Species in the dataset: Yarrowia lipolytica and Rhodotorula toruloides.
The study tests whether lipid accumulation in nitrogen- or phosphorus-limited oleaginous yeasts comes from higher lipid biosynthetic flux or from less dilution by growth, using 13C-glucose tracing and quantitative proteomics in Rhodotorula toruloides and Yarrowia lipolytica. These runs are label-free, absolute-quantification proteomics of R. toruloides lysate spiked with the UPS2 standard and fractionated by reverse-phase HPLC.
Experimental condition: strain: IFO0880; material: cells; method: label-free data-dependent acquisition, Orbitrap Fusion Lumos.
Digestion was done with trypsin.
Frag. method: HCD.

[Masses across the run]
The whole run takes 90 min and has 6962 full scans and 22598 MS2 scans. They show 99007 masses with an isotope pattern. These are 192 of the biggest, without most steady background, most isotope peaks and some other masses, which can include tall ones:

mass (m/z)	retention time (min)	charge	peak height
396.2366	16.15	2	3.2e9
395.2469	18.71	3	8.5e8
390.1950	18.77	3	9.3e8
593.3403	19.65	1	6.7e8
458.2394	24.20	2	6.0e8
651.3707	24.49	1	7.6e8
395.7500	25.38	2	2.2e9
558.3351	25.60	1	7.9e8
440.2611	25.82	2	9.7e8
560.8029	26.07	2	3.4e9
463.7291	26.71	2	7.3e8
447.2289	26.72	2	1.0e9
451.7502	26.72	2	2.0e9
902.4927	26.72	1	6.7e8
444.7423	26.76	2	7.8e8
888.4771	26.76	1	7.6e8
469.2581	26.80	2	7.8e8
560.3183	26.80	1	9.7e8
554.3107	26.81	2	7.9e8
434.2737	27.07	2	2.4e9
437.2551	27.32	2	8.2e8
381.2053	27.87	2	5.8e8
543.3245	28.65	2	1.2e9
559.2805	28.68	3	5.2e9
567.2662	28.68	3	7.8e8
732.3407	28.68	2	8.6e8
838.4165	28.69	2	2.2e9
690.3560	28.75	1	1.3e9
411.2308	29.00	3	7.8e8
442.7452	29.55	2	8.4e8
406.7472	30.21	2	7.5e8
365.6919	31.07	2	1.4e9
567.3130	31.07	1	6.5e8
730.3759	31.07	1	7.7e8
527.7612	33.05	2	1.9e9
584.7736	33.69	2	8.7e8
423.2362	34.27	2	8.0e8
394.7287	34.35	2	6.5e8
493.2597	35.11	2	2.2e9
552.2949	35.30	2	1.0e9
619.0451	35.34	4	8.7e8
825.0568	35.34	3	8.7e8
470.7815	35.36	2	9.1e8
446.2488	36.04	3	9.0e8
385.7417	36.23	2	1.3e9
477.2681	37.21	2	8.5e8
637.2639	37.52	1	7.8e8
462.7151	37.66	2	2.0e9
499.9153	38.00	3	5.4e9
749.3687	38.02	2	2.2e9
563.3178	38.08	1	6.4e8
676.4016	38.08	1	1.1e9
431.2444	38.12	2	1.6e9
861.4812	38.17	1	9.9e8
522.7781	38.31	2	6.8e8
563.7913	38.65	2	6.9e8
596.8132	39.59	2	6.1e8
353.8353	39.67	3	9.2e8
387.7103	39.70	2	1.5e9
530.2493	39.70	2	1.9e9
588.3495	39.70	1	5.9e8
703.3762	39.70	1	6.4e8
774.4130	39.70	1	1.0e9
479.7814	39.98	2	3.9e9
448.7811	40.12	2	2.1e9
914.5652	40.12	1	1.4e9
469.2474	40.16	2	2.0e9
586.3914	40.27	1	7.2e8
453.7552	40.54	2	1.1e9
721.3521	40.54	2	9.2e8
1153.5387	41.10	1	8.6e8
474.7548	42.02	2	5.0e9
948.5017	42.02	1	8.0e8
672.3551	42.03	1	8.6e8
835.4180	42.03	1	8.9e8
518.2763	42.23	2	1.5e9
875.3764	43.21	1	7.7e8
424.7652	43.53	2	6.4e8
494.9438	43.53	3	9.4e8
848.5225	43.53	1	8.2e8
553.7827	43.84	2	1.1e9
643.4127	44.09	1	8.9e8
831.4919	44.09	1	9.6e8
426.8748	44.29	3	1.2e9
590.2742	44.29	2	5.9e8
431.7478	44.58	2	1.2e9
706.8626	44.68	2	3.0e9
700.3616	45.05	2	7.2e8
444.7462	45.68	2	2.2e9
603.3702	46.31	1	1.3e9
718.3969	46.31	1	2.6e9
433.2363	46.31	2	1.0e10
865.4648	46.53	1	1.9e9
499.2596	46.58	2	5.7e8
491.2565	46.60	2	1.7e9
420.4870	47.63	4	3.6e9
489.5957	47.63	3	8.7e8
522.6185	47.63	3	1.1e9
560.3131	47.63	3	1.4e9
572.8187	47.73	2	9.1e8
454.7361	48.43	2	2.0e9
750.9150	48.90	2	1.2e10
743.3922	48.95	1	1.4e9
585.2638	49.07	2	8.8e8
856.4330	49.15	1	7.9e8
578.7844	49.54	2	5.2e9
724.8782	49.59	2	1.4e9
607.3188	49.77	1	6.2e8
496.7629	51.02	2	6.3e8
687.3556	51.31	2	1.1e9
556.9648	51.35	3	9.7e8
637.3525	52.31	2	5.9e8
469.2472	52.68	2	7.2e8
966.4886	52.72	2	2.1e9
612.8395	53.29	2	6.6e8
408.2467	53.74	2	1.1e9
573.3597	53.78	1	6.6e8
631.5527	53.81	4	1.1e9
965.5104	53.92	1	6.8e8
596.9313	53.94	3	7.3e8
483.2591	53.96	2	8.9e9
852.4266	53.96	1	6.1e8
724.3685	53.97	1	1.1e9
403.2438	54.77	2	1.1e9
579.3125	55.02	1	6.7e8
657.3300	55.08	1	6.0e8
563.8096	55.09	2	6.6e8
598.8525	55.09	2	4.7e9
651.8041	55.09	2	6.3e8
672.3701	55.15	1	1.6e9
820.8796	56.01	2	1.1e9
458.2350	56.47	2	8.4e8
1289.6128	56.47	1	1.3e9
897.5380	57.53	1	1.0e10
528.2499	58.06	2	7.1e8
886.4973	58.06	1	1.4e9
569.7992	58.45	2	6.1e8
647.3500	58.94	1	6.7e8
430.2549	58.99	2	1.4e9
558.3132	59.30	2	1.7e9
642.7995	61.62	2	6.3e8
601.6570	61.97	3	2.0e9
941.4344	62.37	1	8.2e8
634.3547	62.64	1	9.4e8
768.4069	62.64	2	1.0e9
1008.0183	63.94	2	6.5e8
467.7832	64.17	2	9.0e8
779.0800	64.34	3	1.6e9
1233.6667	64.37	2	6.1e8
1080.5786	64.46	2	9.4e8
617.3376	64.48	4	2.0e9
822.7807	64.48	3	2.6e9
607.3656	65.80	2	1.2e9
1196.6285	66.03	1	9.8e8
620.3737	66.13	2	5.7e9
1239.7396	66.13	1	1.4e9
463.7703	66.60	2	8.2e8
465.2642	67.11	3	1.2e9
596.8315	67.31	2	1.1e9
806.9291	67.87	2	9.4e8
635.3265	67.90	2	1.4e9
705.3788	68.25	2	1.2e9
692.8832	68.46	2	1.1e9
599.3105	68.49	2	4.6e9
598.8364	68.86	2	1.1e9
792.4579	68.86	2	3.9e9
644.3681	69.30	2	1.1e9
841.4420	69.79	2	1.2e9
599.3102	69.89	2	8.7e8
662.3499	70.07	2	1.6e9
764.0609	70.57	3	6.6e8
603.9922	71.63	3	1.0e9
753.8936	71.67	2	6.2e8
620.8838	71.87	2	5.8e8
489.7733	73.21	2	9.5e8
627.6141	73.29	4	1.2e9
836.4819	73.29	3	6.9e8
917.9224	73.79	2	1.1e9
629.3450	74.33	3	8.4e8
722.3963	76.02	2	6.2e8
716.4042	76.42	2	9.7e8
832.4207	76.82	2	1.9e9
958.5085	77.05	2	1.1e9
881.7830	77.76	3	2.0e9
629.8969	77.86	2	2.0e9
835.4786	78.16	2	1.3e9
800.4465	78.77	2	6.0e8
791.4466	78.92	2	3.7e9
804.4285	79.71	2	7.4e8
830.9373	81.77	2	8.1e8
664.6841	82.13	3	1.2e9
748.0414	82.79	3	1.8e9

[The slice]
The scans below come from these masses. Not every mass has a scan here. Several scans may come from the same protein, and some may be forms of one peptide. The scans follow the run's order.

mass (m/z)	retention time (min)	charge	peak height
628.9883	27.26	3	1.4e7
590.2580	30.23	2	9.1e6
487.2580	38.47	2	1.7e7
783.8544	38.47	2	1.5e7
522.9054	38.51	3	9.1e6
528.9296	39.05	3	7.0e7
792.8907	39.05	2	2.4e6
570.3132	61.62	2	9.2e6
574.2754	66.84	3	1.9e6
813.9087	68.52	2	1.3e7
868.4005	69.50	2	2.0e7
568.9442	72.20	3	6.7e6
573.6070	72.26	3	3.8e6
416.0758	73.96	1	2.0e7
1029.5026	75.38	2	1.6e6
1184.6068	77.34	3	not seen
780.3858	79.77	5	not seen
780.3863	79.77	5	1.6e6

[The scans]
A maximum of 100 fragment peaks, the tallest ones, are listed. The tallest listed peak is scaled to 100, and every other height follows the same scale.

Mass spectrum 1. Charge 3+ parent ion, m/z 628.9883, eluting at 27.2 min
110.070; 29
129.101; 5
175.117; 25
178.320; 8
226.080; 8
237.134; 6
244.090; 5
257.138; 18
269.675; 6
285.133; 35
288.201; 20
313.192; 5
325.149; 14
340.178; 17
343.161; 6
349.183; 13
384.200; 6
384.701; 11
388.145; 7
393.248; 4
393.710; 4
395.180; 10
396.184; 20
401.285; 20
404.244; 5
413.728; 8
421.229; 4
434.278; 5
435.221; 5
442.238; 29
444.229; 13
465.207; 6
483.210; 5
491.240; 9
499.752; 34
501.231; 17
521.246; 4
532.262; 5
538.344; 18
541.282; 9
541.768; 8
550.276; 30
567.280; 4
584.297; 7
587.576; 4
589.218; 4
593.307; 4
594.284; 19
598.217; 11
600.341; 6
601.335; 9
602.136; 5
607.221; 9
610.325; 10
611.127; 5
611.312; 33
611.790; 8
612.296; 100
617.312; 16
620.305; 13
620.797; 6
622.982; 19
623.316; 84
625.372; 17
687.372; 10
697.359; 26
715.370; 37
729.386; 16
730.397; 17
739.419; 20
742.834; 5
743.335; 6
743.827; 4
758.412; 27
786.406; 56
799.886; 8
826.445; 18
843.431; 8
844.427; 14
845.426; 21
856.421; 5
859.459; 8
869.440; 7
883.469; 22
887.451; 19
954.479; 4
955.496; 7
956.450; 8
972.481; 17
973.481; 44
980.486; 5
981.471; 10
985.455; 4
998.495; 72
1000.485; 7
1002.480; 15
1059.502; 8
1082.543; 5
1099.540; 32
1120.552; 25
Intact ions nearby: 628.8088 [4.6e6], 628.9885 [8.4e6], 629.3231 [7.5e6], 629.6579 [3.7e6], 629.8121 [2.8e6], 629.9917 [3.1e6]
Annotated peaks: 175.117 y1 +R; 288.201 y2 +I; 401.285 y3 +L; 538.344 y4 +H; 269.675 y4²⁺; 625.372 y5 +S; 313.192 y5²⁺; 739.419 y6 +N; 826.445 y7 +S; 413.728 y7²⁺; 883.469 y8 +G; 442.238 y8²⁺; 998.495 y9 +N[Deamidated]; 499.752 y9²⁺; 1099.540 y10 +T; 550.276 y10²⁺; 715.370 b7; 786.406 b8 +A; 393.710 b8²⁺; 887.451 b9 +T; 444.229 b9²⁺; 1002.480 b10 +N[Deamidated]; 1059.502 b11 +G; 742.834 b15²⁺; 980.486 y9-H2O; 981.471 y9-NH3; 491.240 y9-NH3²⁺; 541.768 y10-NH3²⁺; 620.305 y12-H2O²⁺; 620.797 y12-NH3²⁺; 856.421 y17-NH3²⁺; 237.134 b2-NH3; 610.325 b6-H2O; 611.312 b6-NH3; 697.359 b7-H2O; 349.183 b7-H2O²⁺; 384.701 b8-H2O²⁺; 869.440 b9-H2O; 435.221 b9-H2O²⁺; 985.455 b10-NH3; 521.246 b11-H2O²⁺; 687.372 a7; 758.412 a8; 859.459 a9; 622.982 precursor-H2O³⁺; 623.316 precursor-NH3³⁺; 110.070 immonium H; 743.335 b15²⁺ isotope
Possible peptides: {"RPLSSSSATN[Deamidated]GSNSHLIR": "99%"}
From: BY PROTMAP: gi|472580707|gb|EMS18485.1| Pol II transcription elongation factor [Rhodosporidium toruloides NP11] gi|647402933|emb|CDR49121.1| RHTO0S23e01068g1_1 [Rhodosporidium toruloides] (FGENESH: predicted gene_1.53, A0A0K3C6C1)

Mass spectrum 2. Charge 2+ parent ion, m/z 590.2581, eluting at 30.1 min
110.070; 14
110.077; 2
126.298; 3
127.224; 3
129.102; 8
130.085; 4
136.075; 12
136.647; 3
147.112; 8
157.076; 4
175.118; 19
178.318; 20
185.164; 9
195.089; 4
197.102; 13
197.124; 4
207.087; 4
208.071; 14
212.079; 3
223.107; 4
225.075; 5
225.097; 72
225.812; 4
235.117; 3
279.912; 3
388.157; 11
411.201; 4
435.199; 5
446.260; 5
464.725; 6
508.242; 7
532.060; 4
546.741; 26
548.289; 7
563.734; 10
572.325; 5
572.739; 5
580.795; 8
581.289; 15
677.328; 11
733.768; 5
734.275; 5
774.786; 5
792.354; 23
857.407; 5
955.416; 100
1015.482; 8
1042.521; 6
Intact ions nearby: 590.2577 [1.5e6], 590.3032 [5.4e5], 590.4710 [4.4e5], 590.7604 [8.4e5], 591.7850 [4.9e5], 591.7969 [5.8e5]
Annotated peaks: 175.118 y1 +R; 435.199 y3 +ME; 548.289 y4 +I; 677.328 y5 +E; 792.354 y6 +D; 955.416 y7 +Y; 546.741 y8²⁺ +H; 225.097 b2 +SH; 388.157 b3 +Y; 207.087 b2-H2O; 197.102 a2; 110.070 immonium H; 136.075 immonium Y
Possible peptides: {"SHYDEIMER": "99%"}
From: Aminopeptidase (FGENESH: predicted gene_1.624, A0A0K3C7F8)

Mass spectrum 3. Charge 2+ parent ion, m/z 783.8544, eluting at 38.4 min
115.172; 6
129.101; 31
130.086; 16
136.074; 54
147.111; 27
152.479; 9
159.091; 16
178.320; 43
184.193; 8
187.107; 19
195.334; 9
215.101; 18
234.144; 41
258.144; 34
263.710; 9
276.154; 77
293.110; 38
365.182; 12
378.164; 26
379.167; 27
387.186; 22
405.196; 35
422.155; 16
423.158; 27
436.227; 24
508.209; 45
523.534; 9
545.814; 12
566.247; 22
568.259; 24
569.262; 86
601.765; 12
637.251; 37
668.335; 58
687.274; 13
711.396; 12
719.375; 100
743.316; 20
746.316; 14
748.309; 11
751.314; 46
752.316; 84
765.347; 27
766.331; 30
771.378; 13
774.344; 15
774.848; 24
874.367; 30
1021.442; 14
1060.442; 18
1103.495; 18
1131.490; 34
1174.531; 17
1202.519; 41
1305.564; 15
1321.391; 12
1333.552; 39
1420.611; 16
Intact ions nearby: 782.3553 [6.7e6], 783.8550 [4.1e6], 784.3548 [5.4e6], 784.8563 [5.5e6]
Annotated peaks: 147.111 y1 +K; 234.144 y2 +S; 365.182 y3 +M; 436.227 y4 +A; 746.316 b6; 874.367 b7 +Q; 1060.442 b8 +W; 1131.490 b9 +A; 566.247 b9²⁺; 1202.519 b10 +A; 601.765 b10²⁺; 1333.552 b11 +M; 1420.611 b12 +S; 129.101 y1-H2O; 130.086 y1-NH3; 1103.495 a9; 1174.531 a10; 1305.564 a11; 774.848 precursor-H2O²⁺; 159.091 immonium W
Possible peptides: {"MREEAEQWAAMSK": "99%"}
From: BY PROTMAP: gi|472580707|gb|EMS18485.1| Pol II transcription elongation factor [Rhodosporidium toruloides NP11] gi|647402933|emb|CDR49121.1| RHTO0S23e01068g1_1 [Rhodosporidium toruloides] (FGENESH: predicted gene_1.53, A0A0K3C6C1)

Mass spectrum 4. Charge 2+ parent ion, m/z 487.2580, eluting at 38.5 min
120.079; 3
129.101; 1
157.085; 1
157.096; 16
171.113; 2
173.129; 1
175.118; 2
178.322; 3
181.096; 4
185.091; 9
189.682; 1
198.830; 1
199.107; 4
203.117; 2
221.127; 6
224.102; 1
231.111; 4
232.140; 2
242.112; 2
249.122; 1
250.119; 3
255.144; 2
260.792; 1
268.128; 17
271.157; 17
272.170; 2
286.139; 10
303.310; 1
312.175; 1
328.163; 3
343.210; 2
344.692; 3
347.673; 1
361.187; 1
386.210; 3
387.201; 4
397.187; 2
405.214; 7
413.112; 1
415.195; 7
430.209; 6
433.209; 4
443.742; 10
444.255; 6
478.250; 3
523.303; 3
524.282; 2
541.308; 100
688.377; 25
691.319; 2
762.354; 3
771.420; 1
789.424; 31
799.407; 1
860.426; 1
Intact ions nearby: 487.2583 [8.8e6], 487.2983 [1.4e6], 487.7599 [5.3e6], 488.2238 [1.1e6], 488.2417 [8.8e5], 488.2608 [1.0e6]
Annotated peaks: 175.118 y1 +R; 272.170 y2 +P; 343.210 y3 +A; 444.255 y4 +T; 541.308 y5 +P; 271.157 y5²⁺; 688.377 y6 +F; 344.692 y6²⁺; 789.424 y7 +T; 443.742 y8²⁺ +P; 185.091 b2 +SP; 286.139 b3 +T; 433.209 b4 +F; 799.407 b8; 255.144 y2-NH3; 523.303 y5-H2O; 524.282 y5-NH3; 771.420 y7-H2O; 386.210 y7-H2O²⁺; 268.128 b3-H2O; 415.195 b4-H2O; 157.096 a2; 405.214 a4; 478.250 precursor-H2O²⁺; 171.113 int(PT-CO); 181.096 int(PT-H2O); 199.107 int(PT); 221.127 int(TF-CO); 231.111 int(TF-H2O); 249.122 int(TF); 120.079 immonium F
Possible peptides: {"SPTFPTAPR": "99%"}
From: Uncharacterized protein (FGENESH: predicted gene_1.135, A0A0K3C3Z9)

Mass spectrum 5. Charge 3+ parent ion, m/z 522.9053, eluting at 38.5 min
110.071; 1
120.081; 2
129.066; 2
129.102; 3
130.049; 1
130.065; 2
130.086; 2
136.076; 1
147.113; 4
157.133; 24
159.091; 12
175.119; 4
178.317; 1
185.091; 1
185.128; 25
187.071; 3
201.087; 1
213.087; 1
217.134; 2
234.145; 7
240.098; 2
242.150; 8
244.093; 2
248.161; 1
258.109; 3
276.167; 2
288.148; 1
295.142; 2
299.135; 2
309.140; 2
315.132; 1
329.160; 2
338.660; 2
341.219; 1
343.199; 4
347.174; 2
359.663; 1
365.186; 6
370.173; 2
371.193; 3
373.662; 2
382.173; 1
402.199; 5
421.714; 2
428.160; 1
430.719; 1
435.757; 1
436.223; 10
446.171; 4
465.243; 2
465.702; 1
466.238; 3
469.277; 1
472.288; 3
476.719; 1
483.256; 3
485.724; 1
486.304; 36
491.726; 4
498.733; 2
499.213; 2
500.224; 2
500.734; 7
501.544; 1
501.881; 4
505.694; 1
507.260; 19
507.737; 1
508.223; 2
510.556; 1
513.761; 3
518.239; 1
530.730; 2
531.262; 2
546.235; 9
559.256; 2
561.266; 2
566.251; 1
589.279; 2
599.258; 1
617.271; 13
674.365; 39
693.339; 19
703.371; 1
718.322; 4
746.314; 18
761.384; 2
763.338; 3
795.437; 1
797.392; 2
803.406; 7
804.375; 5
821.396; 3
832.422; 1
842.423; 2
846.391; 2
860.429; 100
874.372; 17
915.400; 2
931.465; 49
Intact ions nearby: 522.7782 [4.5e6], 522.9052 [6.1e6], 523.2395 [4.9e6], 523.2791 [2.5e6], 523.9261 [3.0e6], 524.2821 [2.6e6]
Same neutral mass as scan 3, in a different charge state and at about the same time. Shared peaks include that scan's b6, b7, b9²⁺, y1, y2, y3 and y4.
Annotated peaks: 147.113 y1 +K; 234.145 y2 +S; 365.186 y3 +M; 436.223 y4 +A; 507.260 y5 +A; 693.339 y6 +W; 347.174 y6²⁺; 821.396 y7 +Q; 288.148 b2 +MR; 546.235 b4 +EE; 617.271 b5 +A; 309.140 b5²⁺; 746.314 b6 +E; 373.662 b6²⁺; 874.372 b7 +Q; 530.730 b8²⁺ +W; 566.251 b9²⁺ +A; 129.102 y1-H2O; 130.086 y1-NH3; 338.660 y6-NH3²⁺; 804.375 y7-NH3; 402.199 y7-H2O²⁺; 599.258 b5-H2O; 518.239 a4; 589.279 a5; 718.322 a6; 329.160 int(WAA); 159.091 immonium W
Possible peptides: {"MREEAEQWAAMSK": "99%"}
From: BY PROTMAP: gi|472580707|gb|EMS18485.1| Pol II transcription elongation factor [Rhodosporidium toruloides NP11] gi|647402933|emb|CDR49121.1| RHTO0S23e01068g1_1 [Rhodosporidium toruloides] (FGENESH: predicted gene_1.53, A0A0K3C6C1)
Probable second peptide in the scan: IAGEGMPITR (2+), giving 175.119 y1; 185.128 b2; 242.150 b3; 276.167 y2; 371.193 b4; 486.304 y4; 559.256 b6; 674.365 y6; 803.406 y7; 860.429 y8; 931.465 y9

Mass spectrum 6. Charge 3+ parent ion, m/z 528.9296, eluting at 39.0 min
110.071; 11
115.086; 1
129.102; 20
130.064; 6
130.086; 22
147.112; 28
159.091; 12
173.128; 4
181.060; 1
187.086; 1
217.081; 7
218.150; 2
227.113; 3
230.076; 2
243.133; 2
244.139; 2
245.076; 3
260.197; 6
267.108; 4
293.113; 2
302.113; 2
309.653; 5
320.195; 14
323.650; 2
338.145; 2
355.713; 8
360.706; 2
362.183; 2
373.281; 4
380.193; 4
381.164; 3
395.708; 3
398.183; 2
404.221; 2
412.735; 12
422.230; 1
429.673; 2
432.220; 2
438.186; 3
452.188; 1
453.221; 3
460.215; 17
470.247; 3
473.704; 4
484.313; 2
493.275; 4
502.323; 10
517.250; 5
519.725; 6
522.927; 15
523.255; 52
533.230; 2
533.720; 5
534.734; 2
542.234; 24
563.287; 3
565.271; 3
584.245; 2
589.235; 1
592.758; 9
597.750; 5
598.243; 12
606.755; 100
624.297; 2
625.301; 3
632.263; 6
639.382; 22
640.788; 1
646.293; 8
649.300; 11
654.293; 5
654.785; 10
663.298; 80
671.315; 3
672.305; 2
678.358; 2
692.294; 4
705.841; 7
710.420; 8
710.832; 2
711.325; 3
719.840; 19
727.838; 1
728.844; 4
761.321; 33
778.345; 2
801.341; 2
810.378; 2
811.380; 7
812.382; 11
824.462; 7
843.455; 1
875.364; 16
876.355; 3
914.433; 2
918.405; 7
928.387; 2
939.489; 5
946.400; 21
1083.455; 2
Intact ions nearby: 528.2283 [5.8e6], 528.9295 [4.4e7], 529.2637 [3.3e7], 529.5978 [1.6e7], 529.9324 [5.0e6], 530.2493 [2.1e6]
Annotated peaks: 147.112 y1 +K; 260.197 y2 +I; 373.281 y3 +L; 502.323 y4 +E; 639.382 y5 +H; 320.195 y5²⁺; 710.420 y6 +A; 355.713 y6²⁺; 824.462 y7 +N; 412.735 y7²⁺; 939.489 y8 +D; 470.247 y8²⁺; 563.287 y9²⁺ +W; 244.139 b2 +SR; 460.215 b4 +SE; 646.293 b5 +W; 323.650 b5²⁺; 761.321 b6 +D; 381.164 b6²⁺; 875.364 b7 +N; 438.186 b7²⁺; 946.400 b8 +A; 473.704 b8²⁺; 1083.455 b9 +H; 542.234 b9²⁺; 606.755 b10²⁺ +E; 663.298 b11²⁺ +L; 719.840 b12²⁺ +I; 129.102 y1-H2O; 130.086 y1-NH3; 484.313 y4-H2O; 404.221 y7-NH3²⁺; 227.113 b2-NH3; 429.673 b7-NH3²⁺; 928.387 b8-H2O; 533.230 b9-H2O²⁺; 533.720 b9-NH3²⁺; 597.750 b10-H2O²⁺; 598.243 b10-NH3²⁺; 654.293 b11-H2O²⁺; 654.785 b11-NH3²⁺; 710.832 b12-H2O²⁺; 711.325 b12-NH3²⁺; 432.220 a4; 918.405 a8; 522.927 precursor-H2O³⁺; 523.255 precursor-NH3³⁺; 217.081 int(SE); 230.076 int(DN); 243.133 int(EL); 267.108 int(HE); 302.113 int(WD); 338.145 int(AHE); 362.183 int(HEL-H2O); 380.193 int(HEL); 452.188 int(NAHE); 493.275 int(HELI); 110.071 immonium H; 159.091 immonium W
Possible peptides: {"SRSEWDNAHELIK": "99%"}
From: BY PROTMAP: gi|472580707|gb|EMS18485.1| Pol II transcription elongation factor [Rhodosporidium toruloides NP11] gi|647402933|emb|CDR49121.1| RHTO0S23e01068g1_1 [Rhodosporidium toruloides] (FGENESH: predicted gene_1.53, A0A0K3C6C1)

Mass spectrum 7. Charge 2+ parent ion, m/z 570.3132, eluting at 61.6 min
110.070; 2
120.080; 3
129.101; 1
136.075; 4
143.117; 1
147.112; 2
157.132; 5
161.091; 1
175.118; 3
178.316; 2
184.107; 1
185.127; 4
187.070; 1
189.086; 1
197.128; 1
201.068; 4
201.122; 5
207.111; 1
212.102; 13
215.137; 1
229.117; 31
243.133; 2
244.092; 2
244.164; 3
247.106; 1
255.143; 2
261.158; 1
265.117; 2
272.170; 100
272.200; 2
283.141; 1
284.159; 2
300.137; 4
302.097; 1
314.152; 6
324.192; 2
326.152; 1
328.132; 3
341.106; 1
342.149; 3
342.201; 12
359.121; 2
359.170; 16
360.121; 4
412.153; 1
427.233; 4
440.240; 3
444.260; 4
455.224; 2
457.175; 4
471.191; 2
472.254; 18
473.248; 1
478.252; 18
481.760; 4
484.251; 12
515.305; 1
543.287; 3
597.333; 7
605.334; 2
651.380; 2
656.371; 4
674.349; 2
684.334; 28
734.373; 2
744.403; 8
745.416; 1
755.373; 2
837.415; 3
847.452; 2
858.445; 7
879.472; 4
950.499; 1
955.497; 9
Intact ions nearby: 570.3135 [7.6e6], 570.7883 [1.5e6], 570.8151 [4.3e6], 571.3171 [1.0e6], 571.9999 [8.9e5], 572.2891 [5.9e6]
Annotated peaks: 175.118 y1 +R; 272.170 y2 +P; 484.251 y4 +PD; 597.333 y5 +L; 744.403 y6 +F; 858.445 y7 +N; 955.497 y8 +P; 478.252 y8²⁺; 185.127 b2 +LA; 543.287 b5 +PNF; 656.371 b6 +L; 255.143 y2-NH3; 157.132 a2; 184.107 int(PN-CO); 212.102 int(PN); 261.158 int(FL); 283.141 int(APN); 359.170 int(PNF); 472.254 int(PNFL); 684.334 int(PNFLPD); 120.080 immonium F
Possible peptides: {"LAPNFLPDPR": "99%"}
From: BY PROTMAP: gi|472580707|gb|EMS18485.1| Pol II transcription elongation factor [Rhodosporidium toruloides NP11] gi|647402933|emb|CDR49121.1| RHTO0S23e01068g1_1 [Rhodosporidium toruloides] (FGENESH: predicted gene_1.53, A0A0K3C6C1)

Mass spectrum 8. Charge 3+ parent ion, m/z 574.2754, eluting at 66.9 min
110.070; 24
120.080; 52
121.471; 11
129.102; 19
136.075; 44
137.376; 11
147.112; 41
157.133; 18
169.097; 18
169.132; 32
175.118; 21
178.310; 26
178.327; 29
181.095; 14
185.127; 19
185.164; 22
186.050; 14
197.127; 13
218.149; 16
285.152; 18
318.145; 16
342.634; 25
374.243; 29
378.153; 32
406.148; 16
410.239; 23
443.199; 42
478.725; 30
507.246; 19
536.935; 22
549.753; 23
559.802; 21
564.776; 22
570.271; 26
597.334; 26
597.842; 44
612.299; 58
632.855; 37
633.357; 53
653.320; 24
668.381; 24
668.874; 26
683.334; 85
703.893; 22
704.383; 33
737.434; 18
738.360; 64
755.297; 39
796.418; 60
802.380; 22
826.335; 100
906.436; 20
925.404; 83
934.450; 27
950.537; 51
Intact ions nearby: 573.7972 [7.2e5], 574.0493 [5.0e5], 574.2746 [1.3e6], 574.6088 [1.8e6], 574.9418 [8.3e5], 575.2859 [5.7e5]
Annotated peaks: 147.112 y1 +K; 218.149 y2 +A; 612.299 y6; 683.334 y7 +A; 796.418 y8 +L; 318.145 b3 +M[Oxidation]GL; 755.297 b7; 826.335 b8 +A; 925.404 b9 +V; 129.102 y1-H2O; 136.075 immonium Y
Possible peptides: {"M[Oxidation]GLVQDAAVLASSGYAK + an aluminium ion in place of three protons (+23.958 Da) (site open)": "90%"}
From: Aminopeptidase (FGENESH: predicted gene_1.624, A0A0K3C7F8)

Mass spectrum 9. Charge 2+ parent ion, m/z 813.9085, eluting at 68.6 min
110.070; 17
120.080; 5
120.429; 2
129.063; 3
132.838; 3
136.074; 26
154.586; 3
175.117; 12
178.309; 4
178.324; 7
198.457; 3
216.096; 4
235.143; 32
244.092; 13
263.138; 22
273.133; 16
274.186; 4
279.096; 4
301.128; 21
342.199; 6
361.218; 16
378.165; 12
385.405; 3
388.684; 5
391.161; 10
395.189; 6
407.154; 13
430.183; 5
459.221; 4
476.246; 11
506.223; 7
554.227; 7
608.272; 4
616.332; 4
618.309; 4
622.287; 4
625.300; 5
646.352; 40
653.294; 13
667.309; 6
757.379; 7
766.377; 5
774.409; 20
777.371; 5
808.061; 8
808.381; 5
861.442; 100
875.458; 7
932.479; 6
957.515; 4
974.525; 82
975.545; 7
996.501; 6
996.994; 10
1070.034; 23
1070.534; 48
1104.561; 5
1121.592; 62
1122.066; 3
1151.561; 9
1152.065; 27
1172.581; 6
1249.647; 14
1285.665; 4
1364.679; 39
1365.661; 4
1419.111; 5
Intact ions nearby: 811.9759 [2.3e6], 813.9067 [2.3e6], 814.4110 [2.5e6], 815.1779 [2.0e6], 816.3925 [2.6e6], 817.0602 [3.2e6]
Annotated peaks: 175.117 y1 +R; 274.186 y2 +V; 361.218 y3 +S; 476.246 y4 +D; 646.352 y6 +GL; 774.409 y7 +Q; 861.442 y8 +S; 974.525 y9 +L; 1121.592 y10 +F; 1249.647 y11 +Q; 1364.679 y12 +D; 263.138 b2 +VY; 378.165 b3 +D; 506.223 b4 +Q; 653.294 b5 +F; 766.377 b6 +L; 1151.561 b10; 459.221 y4-NH3; 757.379 y7-NH3; 1104.561 y10-NH3; 235.143 a2; 625.300 a5; 216.096 int(SQ); 244.092 int(DQ); 279.096 int(YD); 391.161 int(DQF); 407.154 int(YDQ); 554.227 int(YDQF); 120.080 immonium F; 136.074 immonium Y
Possible peptides: {"VYDQFLSQGLDSVR": "99%"}
From: Aminopeptidase (FGENESH: predicted gene_1.624, A0A0K3C7F8)

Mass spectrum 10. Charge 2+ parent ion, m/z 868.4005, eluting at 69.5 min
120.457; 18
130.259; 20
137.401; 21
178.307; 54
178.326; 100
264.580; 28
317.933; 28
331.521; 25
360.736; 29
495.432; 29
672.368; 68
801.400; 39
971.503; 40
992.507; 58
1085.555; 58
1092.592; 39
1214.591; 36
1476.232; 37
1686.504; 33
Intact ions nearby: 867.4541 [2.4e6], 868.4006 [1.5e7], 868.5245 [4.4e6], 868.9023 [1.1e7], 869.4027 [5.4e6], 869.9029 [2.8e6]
Annotated peaks: 672.368 y6; 801.400 y7 +E; 971.503 y9 +GL; 1085.555 y10 +N; 1214.591 y11 +E
Possible peptides: {"ENMFENGLEPLSEAR": "90%"}
From: Tubulin gamma chain (FGENESH: predicted gene_4.114, A0A0K3CD16)

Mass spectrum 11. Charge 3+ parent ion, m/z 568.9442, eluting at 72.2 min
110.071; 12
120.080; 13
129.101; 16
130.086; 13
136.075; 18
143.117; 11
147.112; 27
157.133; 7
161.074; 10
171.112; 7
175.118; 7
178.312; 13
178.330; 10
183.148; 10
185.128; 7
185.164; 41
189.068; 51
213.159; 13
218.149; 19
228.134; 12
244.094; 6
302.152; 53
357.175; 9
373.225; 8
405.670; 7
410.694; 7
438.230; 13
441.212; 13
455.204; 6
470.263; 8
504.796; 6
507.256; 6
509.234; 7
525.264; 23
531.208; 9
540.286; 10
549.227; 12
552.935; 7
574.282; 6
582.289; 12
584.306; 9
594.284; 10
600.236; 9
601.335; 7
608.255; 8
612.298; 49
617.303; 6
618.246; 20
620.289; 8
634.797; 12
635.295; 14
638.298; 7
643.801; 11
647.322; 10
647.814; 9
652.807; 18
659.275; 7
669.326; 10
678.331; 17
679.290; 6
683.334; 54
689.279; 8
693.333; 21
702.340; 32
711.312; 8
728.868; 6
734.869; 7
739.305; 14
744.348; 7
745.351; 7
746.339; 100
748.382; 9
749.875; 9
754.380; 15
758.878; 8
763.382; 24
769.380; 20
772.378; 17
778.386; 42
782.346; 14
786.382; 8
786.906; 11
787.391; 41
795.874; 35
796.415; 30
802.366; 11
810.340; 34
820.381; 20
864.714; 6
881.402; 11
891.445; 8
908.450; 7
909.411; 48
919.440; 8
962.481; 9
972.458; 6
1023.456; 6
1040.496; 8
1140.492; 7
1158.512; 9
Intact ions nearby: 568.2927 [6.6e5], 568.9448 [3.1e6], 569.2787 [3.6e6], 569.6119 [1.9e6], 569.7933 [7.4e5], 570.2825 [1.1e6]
Compared with scan 8, the neutral mass is about 15.99 Da lighter. Recurring here: scan 8's y1, y2, y6, y7 and y8. Shifted by that mass: that scan's b3 to 302.152, b7 to 739.305, b8 to 810.340, b9 to 909.411.
Annotated peaks: 147.112 y1 +K; 218.149 y2 +A; 438.230 y4 +GY; 525.264 y5 +S; 612.298 y6 +S; 683.334 y7 +A; 796.415 y8 +L; 652.807 y13²⁺; 702.340 y14²⁺ +V; 758.878 y15²⁺ +L; 787.391 y16²⁺ +G; 189.068 b2 +MG; 302.152 b3 +L; 739.305 b7; 810.340 b8 +A; 909.411 b9 +V; 129.101 y1-H2O; 130.086 y1-NH3; 507.256 y5-H2O; 594.284 y6-H2O; 643.801 y13-H2O²⁺; 693.333 y14-H2O²⁺; 749.875 y15-H2O²⁺; 778.386 y16-H2O²⁺; 161.074 a2; 782.346 a8; 143.117 int(GL-CO); 157.133 int(LA-CO); 171.112 int(GL); 185.128 int(LA); 185.164 int(LV-CO); 213.159 int(LV); 228.134 int(VQ); 136.075 immonium Y
Possible peptides: {"MGLVQDAAVLASSGYAK plus an aluminium ion in place of three protons (+23.958 Da), site not determined": "90%"}
From: Aminopeptidase (FGENESH: predicted gene_1.624, A0A0K3C7F8)

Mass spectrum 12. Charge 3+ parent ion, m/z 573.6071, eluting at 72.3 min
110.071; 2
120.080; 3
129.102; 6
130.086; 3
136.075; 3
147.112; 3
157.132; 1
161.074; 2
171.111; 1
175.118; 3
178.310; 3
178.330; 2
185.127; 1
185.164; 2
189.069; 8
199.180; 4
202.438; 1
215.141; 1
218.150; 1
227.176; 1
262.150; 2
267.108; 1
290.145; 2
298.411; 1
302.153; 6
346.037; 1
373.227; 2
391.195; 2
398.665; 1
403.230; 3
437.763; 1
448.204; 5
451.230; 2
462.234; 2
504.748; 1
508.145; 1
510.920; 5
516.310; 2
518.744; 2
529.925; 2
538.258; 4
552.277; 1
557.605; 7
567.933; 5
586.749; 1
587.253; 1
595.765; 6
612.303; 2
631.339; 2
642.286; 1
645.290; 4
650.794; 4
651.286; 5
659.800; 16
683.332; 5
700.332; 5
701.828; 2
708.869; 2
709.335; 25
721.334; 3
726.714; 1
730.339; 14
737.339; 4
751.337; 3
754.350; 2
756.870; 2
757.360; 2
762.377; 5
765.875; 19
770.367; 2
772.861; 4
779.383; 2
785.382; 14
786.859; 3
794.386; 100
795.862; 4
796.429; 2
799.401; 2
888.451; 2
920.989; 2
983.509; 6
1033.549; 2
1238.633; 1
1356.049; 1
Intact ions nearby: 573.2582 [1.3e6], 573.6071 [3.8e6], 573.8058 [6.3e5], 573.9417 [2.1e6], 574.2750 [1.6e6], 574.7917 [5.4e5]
Against scan 11, this peptide measures about 13.99 Da heavier. The peaks in common include scan 11's b2, b3, y1, y2, y6 and y7. Moved by the same mass, divided by the ion's charge: scan 11's y13²⁺ to 659.800, y14²⁺ to 709.335, y15²⁺ to 765.875, y16²⁺ to 794.386.
Annotated peaks: 147.112 y1 +K; 218.150 y2 +A; 612.303 y6; 683.332 y7 +A; 595.765 y12²⁺; 659.800 y13²⁺ +Q; 709.335 y14²⁺ +V; 765.875 y15²⁺ +L; 510.920 y15³⁺; 794.386 y16²⁺ +G; 529.925 y16³⁺; 189.069 b2 +MG; 302.153 b3 +L; 129.102 y1-H2O; 130.086 y1-NH3; 587.253 y12-NH3²⁺; 650.794 y13-H2O²⁺; 651.286 y13-NH3²⁺; 700.332 y14-H2O²⁺; 756.870 y15-H2O²⁺; 757.360 y15-NH3²⁺; 785.382 y16-H2O²⁺; 161.074 a2; 567.933 precursor-NH3³⁺; 157.132 int(LA-CO); 171.111 int(GL); 185.127 int(LA); 136.075 immonium Y
Possible peptides: {"MGLVQDAAVLASSGYAK with a calcium ion in place of two protons (+37.947 Da); the site is not settled": "90%"}
From: Aminopeptidase (FGENESH: predicted gene_1.624, A0A0K3C7F8)

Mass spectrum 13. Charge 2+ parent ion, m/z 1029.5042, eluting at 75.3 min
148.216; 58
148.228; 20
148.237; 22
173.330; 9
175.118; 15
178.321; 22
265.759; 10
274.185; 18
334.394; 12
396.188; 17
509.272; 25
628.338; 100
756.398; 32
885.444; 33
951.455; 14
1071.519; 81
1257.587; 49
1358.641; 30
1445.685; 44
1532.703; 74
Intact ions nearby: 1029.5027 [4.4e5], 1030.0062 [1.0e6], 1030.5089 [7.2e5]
Annotated peaks: 175.118 y1 +R; 274.185 y2 +V; 628.338 y5 +PQE; 756.398 y6 +Q; 885.444 y7 +E; 1071.519 y8 +W; 1257.587 y9 +W; 1358.641 y10 +T; 1445.685 y11 +S; 1532.703 y12 +S; 396.188 b5-NH3; 509.272 b6-NH3
Possible peptides: {"GALGNLSSTWWEQPQEVR": "99%"}
From: Aminopeptidase (FGENESH: predicted gene_1.624, A0A0K3C7F8)

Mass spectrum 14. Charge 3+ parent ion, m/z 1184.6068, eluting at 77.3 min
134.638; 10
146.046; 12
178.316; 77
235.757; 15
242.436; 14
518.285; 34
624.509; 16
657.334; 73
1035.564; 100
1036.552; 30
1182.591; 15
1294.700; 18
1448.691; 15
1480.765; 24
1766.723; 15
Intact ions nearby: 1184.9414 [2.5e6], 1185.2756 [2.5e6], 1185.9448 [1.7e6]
Annotated peaks: 657.334 y6; 1035.564 y10; 518.285 y10²⁺; 1036.552 y20²⁺; 1294.700 b11; 1480.765 b13 +GE
Possible peptides: {"TRAEYLNAVYLGEPQSAESPVLQPPLAPPSNSR": "60%", "anything else": "40%"}
From: Uncharacterized protein (FGENESH: predicted gene_1.135, A0A0K3C3Z9), if the peptide is right

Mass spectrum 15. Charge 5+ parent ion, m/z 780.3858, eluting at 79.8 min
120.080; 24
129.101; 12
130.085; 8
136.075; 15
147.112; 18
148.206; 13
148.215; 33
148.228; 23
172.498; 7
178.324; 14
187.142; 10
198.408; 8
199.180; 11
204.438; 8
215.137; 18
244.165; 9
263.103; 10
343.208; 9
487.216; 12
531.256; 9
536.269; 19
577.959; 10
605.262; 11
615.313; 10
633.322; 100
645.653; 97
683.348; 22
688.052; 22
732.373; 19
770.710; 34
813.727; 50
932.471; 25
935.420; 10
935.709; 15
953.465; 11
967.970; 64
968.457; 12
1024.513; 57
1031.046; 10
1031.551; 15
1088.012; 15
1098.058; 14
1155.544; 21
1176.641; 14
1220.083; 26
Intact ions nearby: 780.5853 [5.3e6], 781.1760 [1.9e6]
Annotated peaks: 147.112 y1 +K; 536.269 y4 +PYE; 633.322 y5 +P; 732.373 b13²⁺; 932.471 b17²⁺; 967.970 b18²⁺ +A; 645.653 b18³⁺; 1024.513 b19²⁺ +L; 683.348 b19³⁺; 1098.058 b20²⁺ +F; 1155.544 b21²⁺ +D; 770.710 b21³⁺; 1220.083 b22²⁺ +E; 813.727 b22³⁺; 129.101 y1-H2O; 130.085 y1-NH3; 615.313 y5-H2O; 263.103 int(FD); 487.216 int(PPYE); 120.080 immonium F; 136.075 immonium Y
Possible peptides: {"RTSAELHAAFEHLQASNALFDELAADQTQVPPYEK": "90%"}
From: BY PROTMAP: gi|472580707|gb|EMS18485.1| Pol II transcription elongation factor [Rhodosporidium toruloides NP11] gi|647402933|emb|CDR49121.1| RHTO0S23e01068g1_1 [Rhodosporidium toruloides] (FGENESH: predicted gene_1.53, A0A0K3C6C1)

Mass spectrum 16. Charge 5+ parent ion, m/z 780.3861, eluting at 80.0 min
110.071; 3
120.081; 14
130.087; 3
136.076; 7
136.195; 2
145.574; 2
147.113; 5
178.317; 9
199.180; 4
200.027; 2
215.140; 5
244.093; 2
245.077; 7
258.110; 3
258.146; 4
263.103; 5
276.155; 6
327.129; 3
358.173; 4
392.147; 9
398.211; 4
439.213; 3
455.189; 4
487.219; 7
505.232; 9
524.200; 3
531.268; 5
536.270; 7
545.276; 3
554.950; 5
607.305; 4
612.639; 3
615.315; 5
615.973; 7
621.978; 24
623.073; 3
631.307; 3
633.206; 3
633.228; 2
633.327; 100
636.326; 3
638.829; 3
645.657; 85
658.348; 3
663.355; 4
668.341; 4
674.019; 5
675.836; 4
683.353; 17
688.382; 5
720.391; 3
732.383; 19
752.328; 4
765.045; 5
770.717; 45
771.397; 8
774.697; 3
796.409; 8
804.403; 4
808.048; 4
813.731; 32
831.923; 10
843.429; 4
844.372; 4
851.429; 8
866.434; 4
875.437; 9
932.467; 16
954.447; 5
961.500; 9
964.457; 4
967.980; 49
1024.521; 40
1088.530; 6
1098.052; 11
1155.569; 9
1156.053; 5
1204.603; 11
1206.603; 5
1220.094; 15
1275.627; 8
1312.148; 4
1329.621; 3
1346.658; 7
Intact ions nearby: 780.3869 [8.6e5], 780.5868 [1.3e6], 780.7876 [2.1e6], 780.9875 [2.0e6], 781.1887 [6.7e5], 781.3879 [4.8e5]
The same precursor as scan 15 and at about the same time. Recurring here: scan 15's b20²⁺, b21²⁺, b21³⁺, b22²⁺, b22³⁺, y1, y4 and y5.
Annotated peaks: 147.113 y1 +K; 276.155 y2 +E; 439.213 y3 +Y; 536.270 y4 +P; 633.327 y5 +P; 732.383 y6 +V; 961.500 y8 +TQ; 1204.603 y10 +DQ; 1275.627 y11 +A; 1346.658 y12 +A; 545.276 b5; 658.348 b6 +L; 398.211 b7²⁺ +H; 866.434 b8 +A; 607.305 b11²⁺ +AFE; 675.836 b12²⁺ +H; 796.409 b14²⁺ +LQ; 531.268 b14³⁺; 831.923 b15²⁺ +A; 554.950 b15³⁺; 875.437 b16²⁺ +S; 932.467 b17²⁺ +N; 621.978 b17³⁺; 967.980 b18²⁺ +A; 645.657 b18³⁺; 1024.521 b19²⁺ +L; 683.353 b19³⁺; 1098.052 b20²⁺ +F; 1155.569 b21²⁺ +D; 770.717 b21³⁺; 1220.094 b22²⁺ +E; 813.731 b22³⁺; 851.429 b23³⁺ +L; 1312.148 b24²⁺ +A; 130.087 y1-NH3; 258.146 y2-H2O; 615.315 y5-H2O; 843.429 y7-NH3; 1329.621 y12-NH3; 244.093 int(DQ); 245.077 int(DE); 258.110 int(AAD); 263.103 int(FD); 358.173 int(QTQ); 392.147 int(FDE); 487.219 int(PPYE); 505.232 int(LFDE); 110.071 immonium H; 120.081 immonium F; 136.076 immonium Y
Possible peptides: {"RTSAELHAAFEHLQASNALFDELAADQTQVPPYEK": "99%"}
From: BY PROTMAP: gi|472580707|gb|EMS18485.1| Pol II transcription elongation factor [Rhodosporidium toruloides NP11] gi|647402933|emb|CDR49121.1| RHTO0S23e01068g1_1 [Rhodosporidium toruloides] (FGENESH: predicted gene_1.53, A0A0K3C6C1)

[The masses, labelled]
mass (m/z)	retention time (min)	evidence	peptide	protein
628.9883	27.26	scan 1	RPLSSSSATN[Deamidated]GSNSHLIR	BY PROTMAP: gi|472580707|gb|EMS18485.1| Pol II transcription elongation factor [Rhodosporidium toruloides NP11] gi|647402933|emb|CDR49121.1| RHTO0S23e01068g1_1 [Rhodosporidium toruloides] (A0A0K3C6C1)
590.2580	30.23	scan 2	SHYDEIMER	Aminopeptidase (A0A0K3C7F8)
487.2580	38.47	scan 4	SPTFPTAPR	Uncharacterized protein (A0A0K3C3Z9)
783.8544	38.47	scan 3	MREEAEQWAAMSK	BY PROTMAP: gi|472580707|gb|EMS18485.1| Pol II transcription elongation factor [Rhodosporidium toruloides NP11] gi|647402933|emb|CDR49121.1| RHTO0S23e01068g1_1 [Rhodosporidium toruloides] (A0A0K3C6C1)
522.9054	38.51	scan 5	MREEAEQWAAMSK	BY PROTMAP: gi|472580707|gb|EMS18485.1| Pol II transcription elongation factor [Rhodosporidium toruloides NP11] gi|647402933|emb|CDR49121.1| RHTO0S23e01068g1_1 [Rhodosporidium toruloides] (A0A0K3C6C1)
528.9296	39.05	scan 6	SRSEWDNAHELIK	BY PROTMAP: gi|472580707|gb|EMS18485.1| Pol II transcription elongation factor [Rhodosporidium toruloides NP11] gi|647402933|emb|CDR49121.1| RHTO0S23e01068g1_1 [Rhodosporidium toruloides] (A0A0K3C6C1)
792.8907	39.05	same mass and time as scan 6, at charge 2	SRSEWDNAHELIK	BY PROTMAP: gi|472580707|gb|EMS18485.1| Pol II transcription elongation factor [Rhodosporidium toruloides NP11] gi|647402933|emb|CDR49121.1| RHTO0S23e01068g1_1 [Rhodosporidium toruloides] (A0A0K3C6C1)
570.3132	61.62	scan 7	LAPNFLPDPR	BY PROTMAP: gi|472580707|gb|EMS18485.1| Pol II transcription elongation factor [Rhodosporidium toruloides NP11] gi|647402933|emb|CDR49121.1| RHTO0S23e01068g1_1 [Rhodosporidium toruloides] (A0A0K3C6C1)
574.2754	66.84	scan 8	M[Oxidation]GLVQDAAVLASSGYAK, carrying an aluminium ion in place of three protons (+23.958 Da) at an undetermined site	Aminopeptidase (A0A0K3C7F8)
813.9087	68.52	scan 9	VYDQFLSQGLDSVR	Aminopeptidase (A0A0K3C7F8)
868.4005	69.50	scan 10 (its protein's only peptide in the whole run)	ENMFENGLEPLSEAR	Tubulin gamma chain (A0A0K3CD16) (rests on one peptide)
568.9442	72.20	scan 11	MGLVQDAAVLASSGYAK plus an aluminium ion in place of three protons (+23.958 Da), site not determined	Aminopeptidase (A0A0K3C7F8)
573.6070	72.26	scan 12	MGLVQDAAVLASSGYAK, carrying a calcium ion in place of two protons (+37.947 Da) at an undetermined site	Aminopeptidase (A0A0K3C7F8)
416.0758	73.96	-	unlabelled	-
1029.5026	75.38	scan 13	GALGNLSSTWWEQPQEVR	Aminopeptidase (A0A0K3C7F8)
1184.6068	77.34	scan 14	TRAEYLNAVYLGEPQSAESPVLQPPLAPPSNSR (uncertain)	Uncharacterized protein (A0A0K3C3Z9), if the peptide is right
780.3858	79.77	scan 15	RTSAELHAAFEHLQASNALFDELAADQTQVPPYEK	BY PROTMAP: gi|472580707|gb|EMS18485.1| Pol II transcription elongation factor [Rhodosporidium toruloides NP11] gi|647402933|emb|CDR49121.1| RHTO0S23e01068g1_1 [Rhodosporidium toruloides] (A0A0K3C6C1)
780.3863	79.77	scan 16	RTSAELHAAFEHLQASNALFDELAADQTQVPPYEK	BY PROTMAP: gi|472580707|gb|EMS18485.1| Pol II transcription elongation factor [Rhodosporidium toruloides NP11] gi|647402933|emb|CDR49121.1| RHTO0S23e01068g1_1 [Rhodosporidium toruloides] (A0A0K3C6C1)

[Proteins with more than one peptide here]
- Scans 1, 3, 5, 6, 7, 15 and 16: 5 peptides of BY PROTMAP: gi|472580707|gb|EMS18485.1| Pol II transcription elongation factor [Rhodosporidium toruloides NP11] gi|647402933|emb|CDR49121.1| RHTO0S23e01068g1_1 [Rhodosporidium toruloides] (FGENESH: predicted gene_1.53, A0A0K3C6C1). These scans cover residues 251-260, 608-625, 705-717, 980-1014 and 1088-1100 of its 1222 residues.
- Scans 2, 8, 9, 11, 12 and 13: 4 peptides of Aminopeptidase (FGENESH: predicted gene_1.624, A0A0K3C7F8). These scans cover residues 635-651, 676-693, 855-863 and 901-914 of its 938 residues.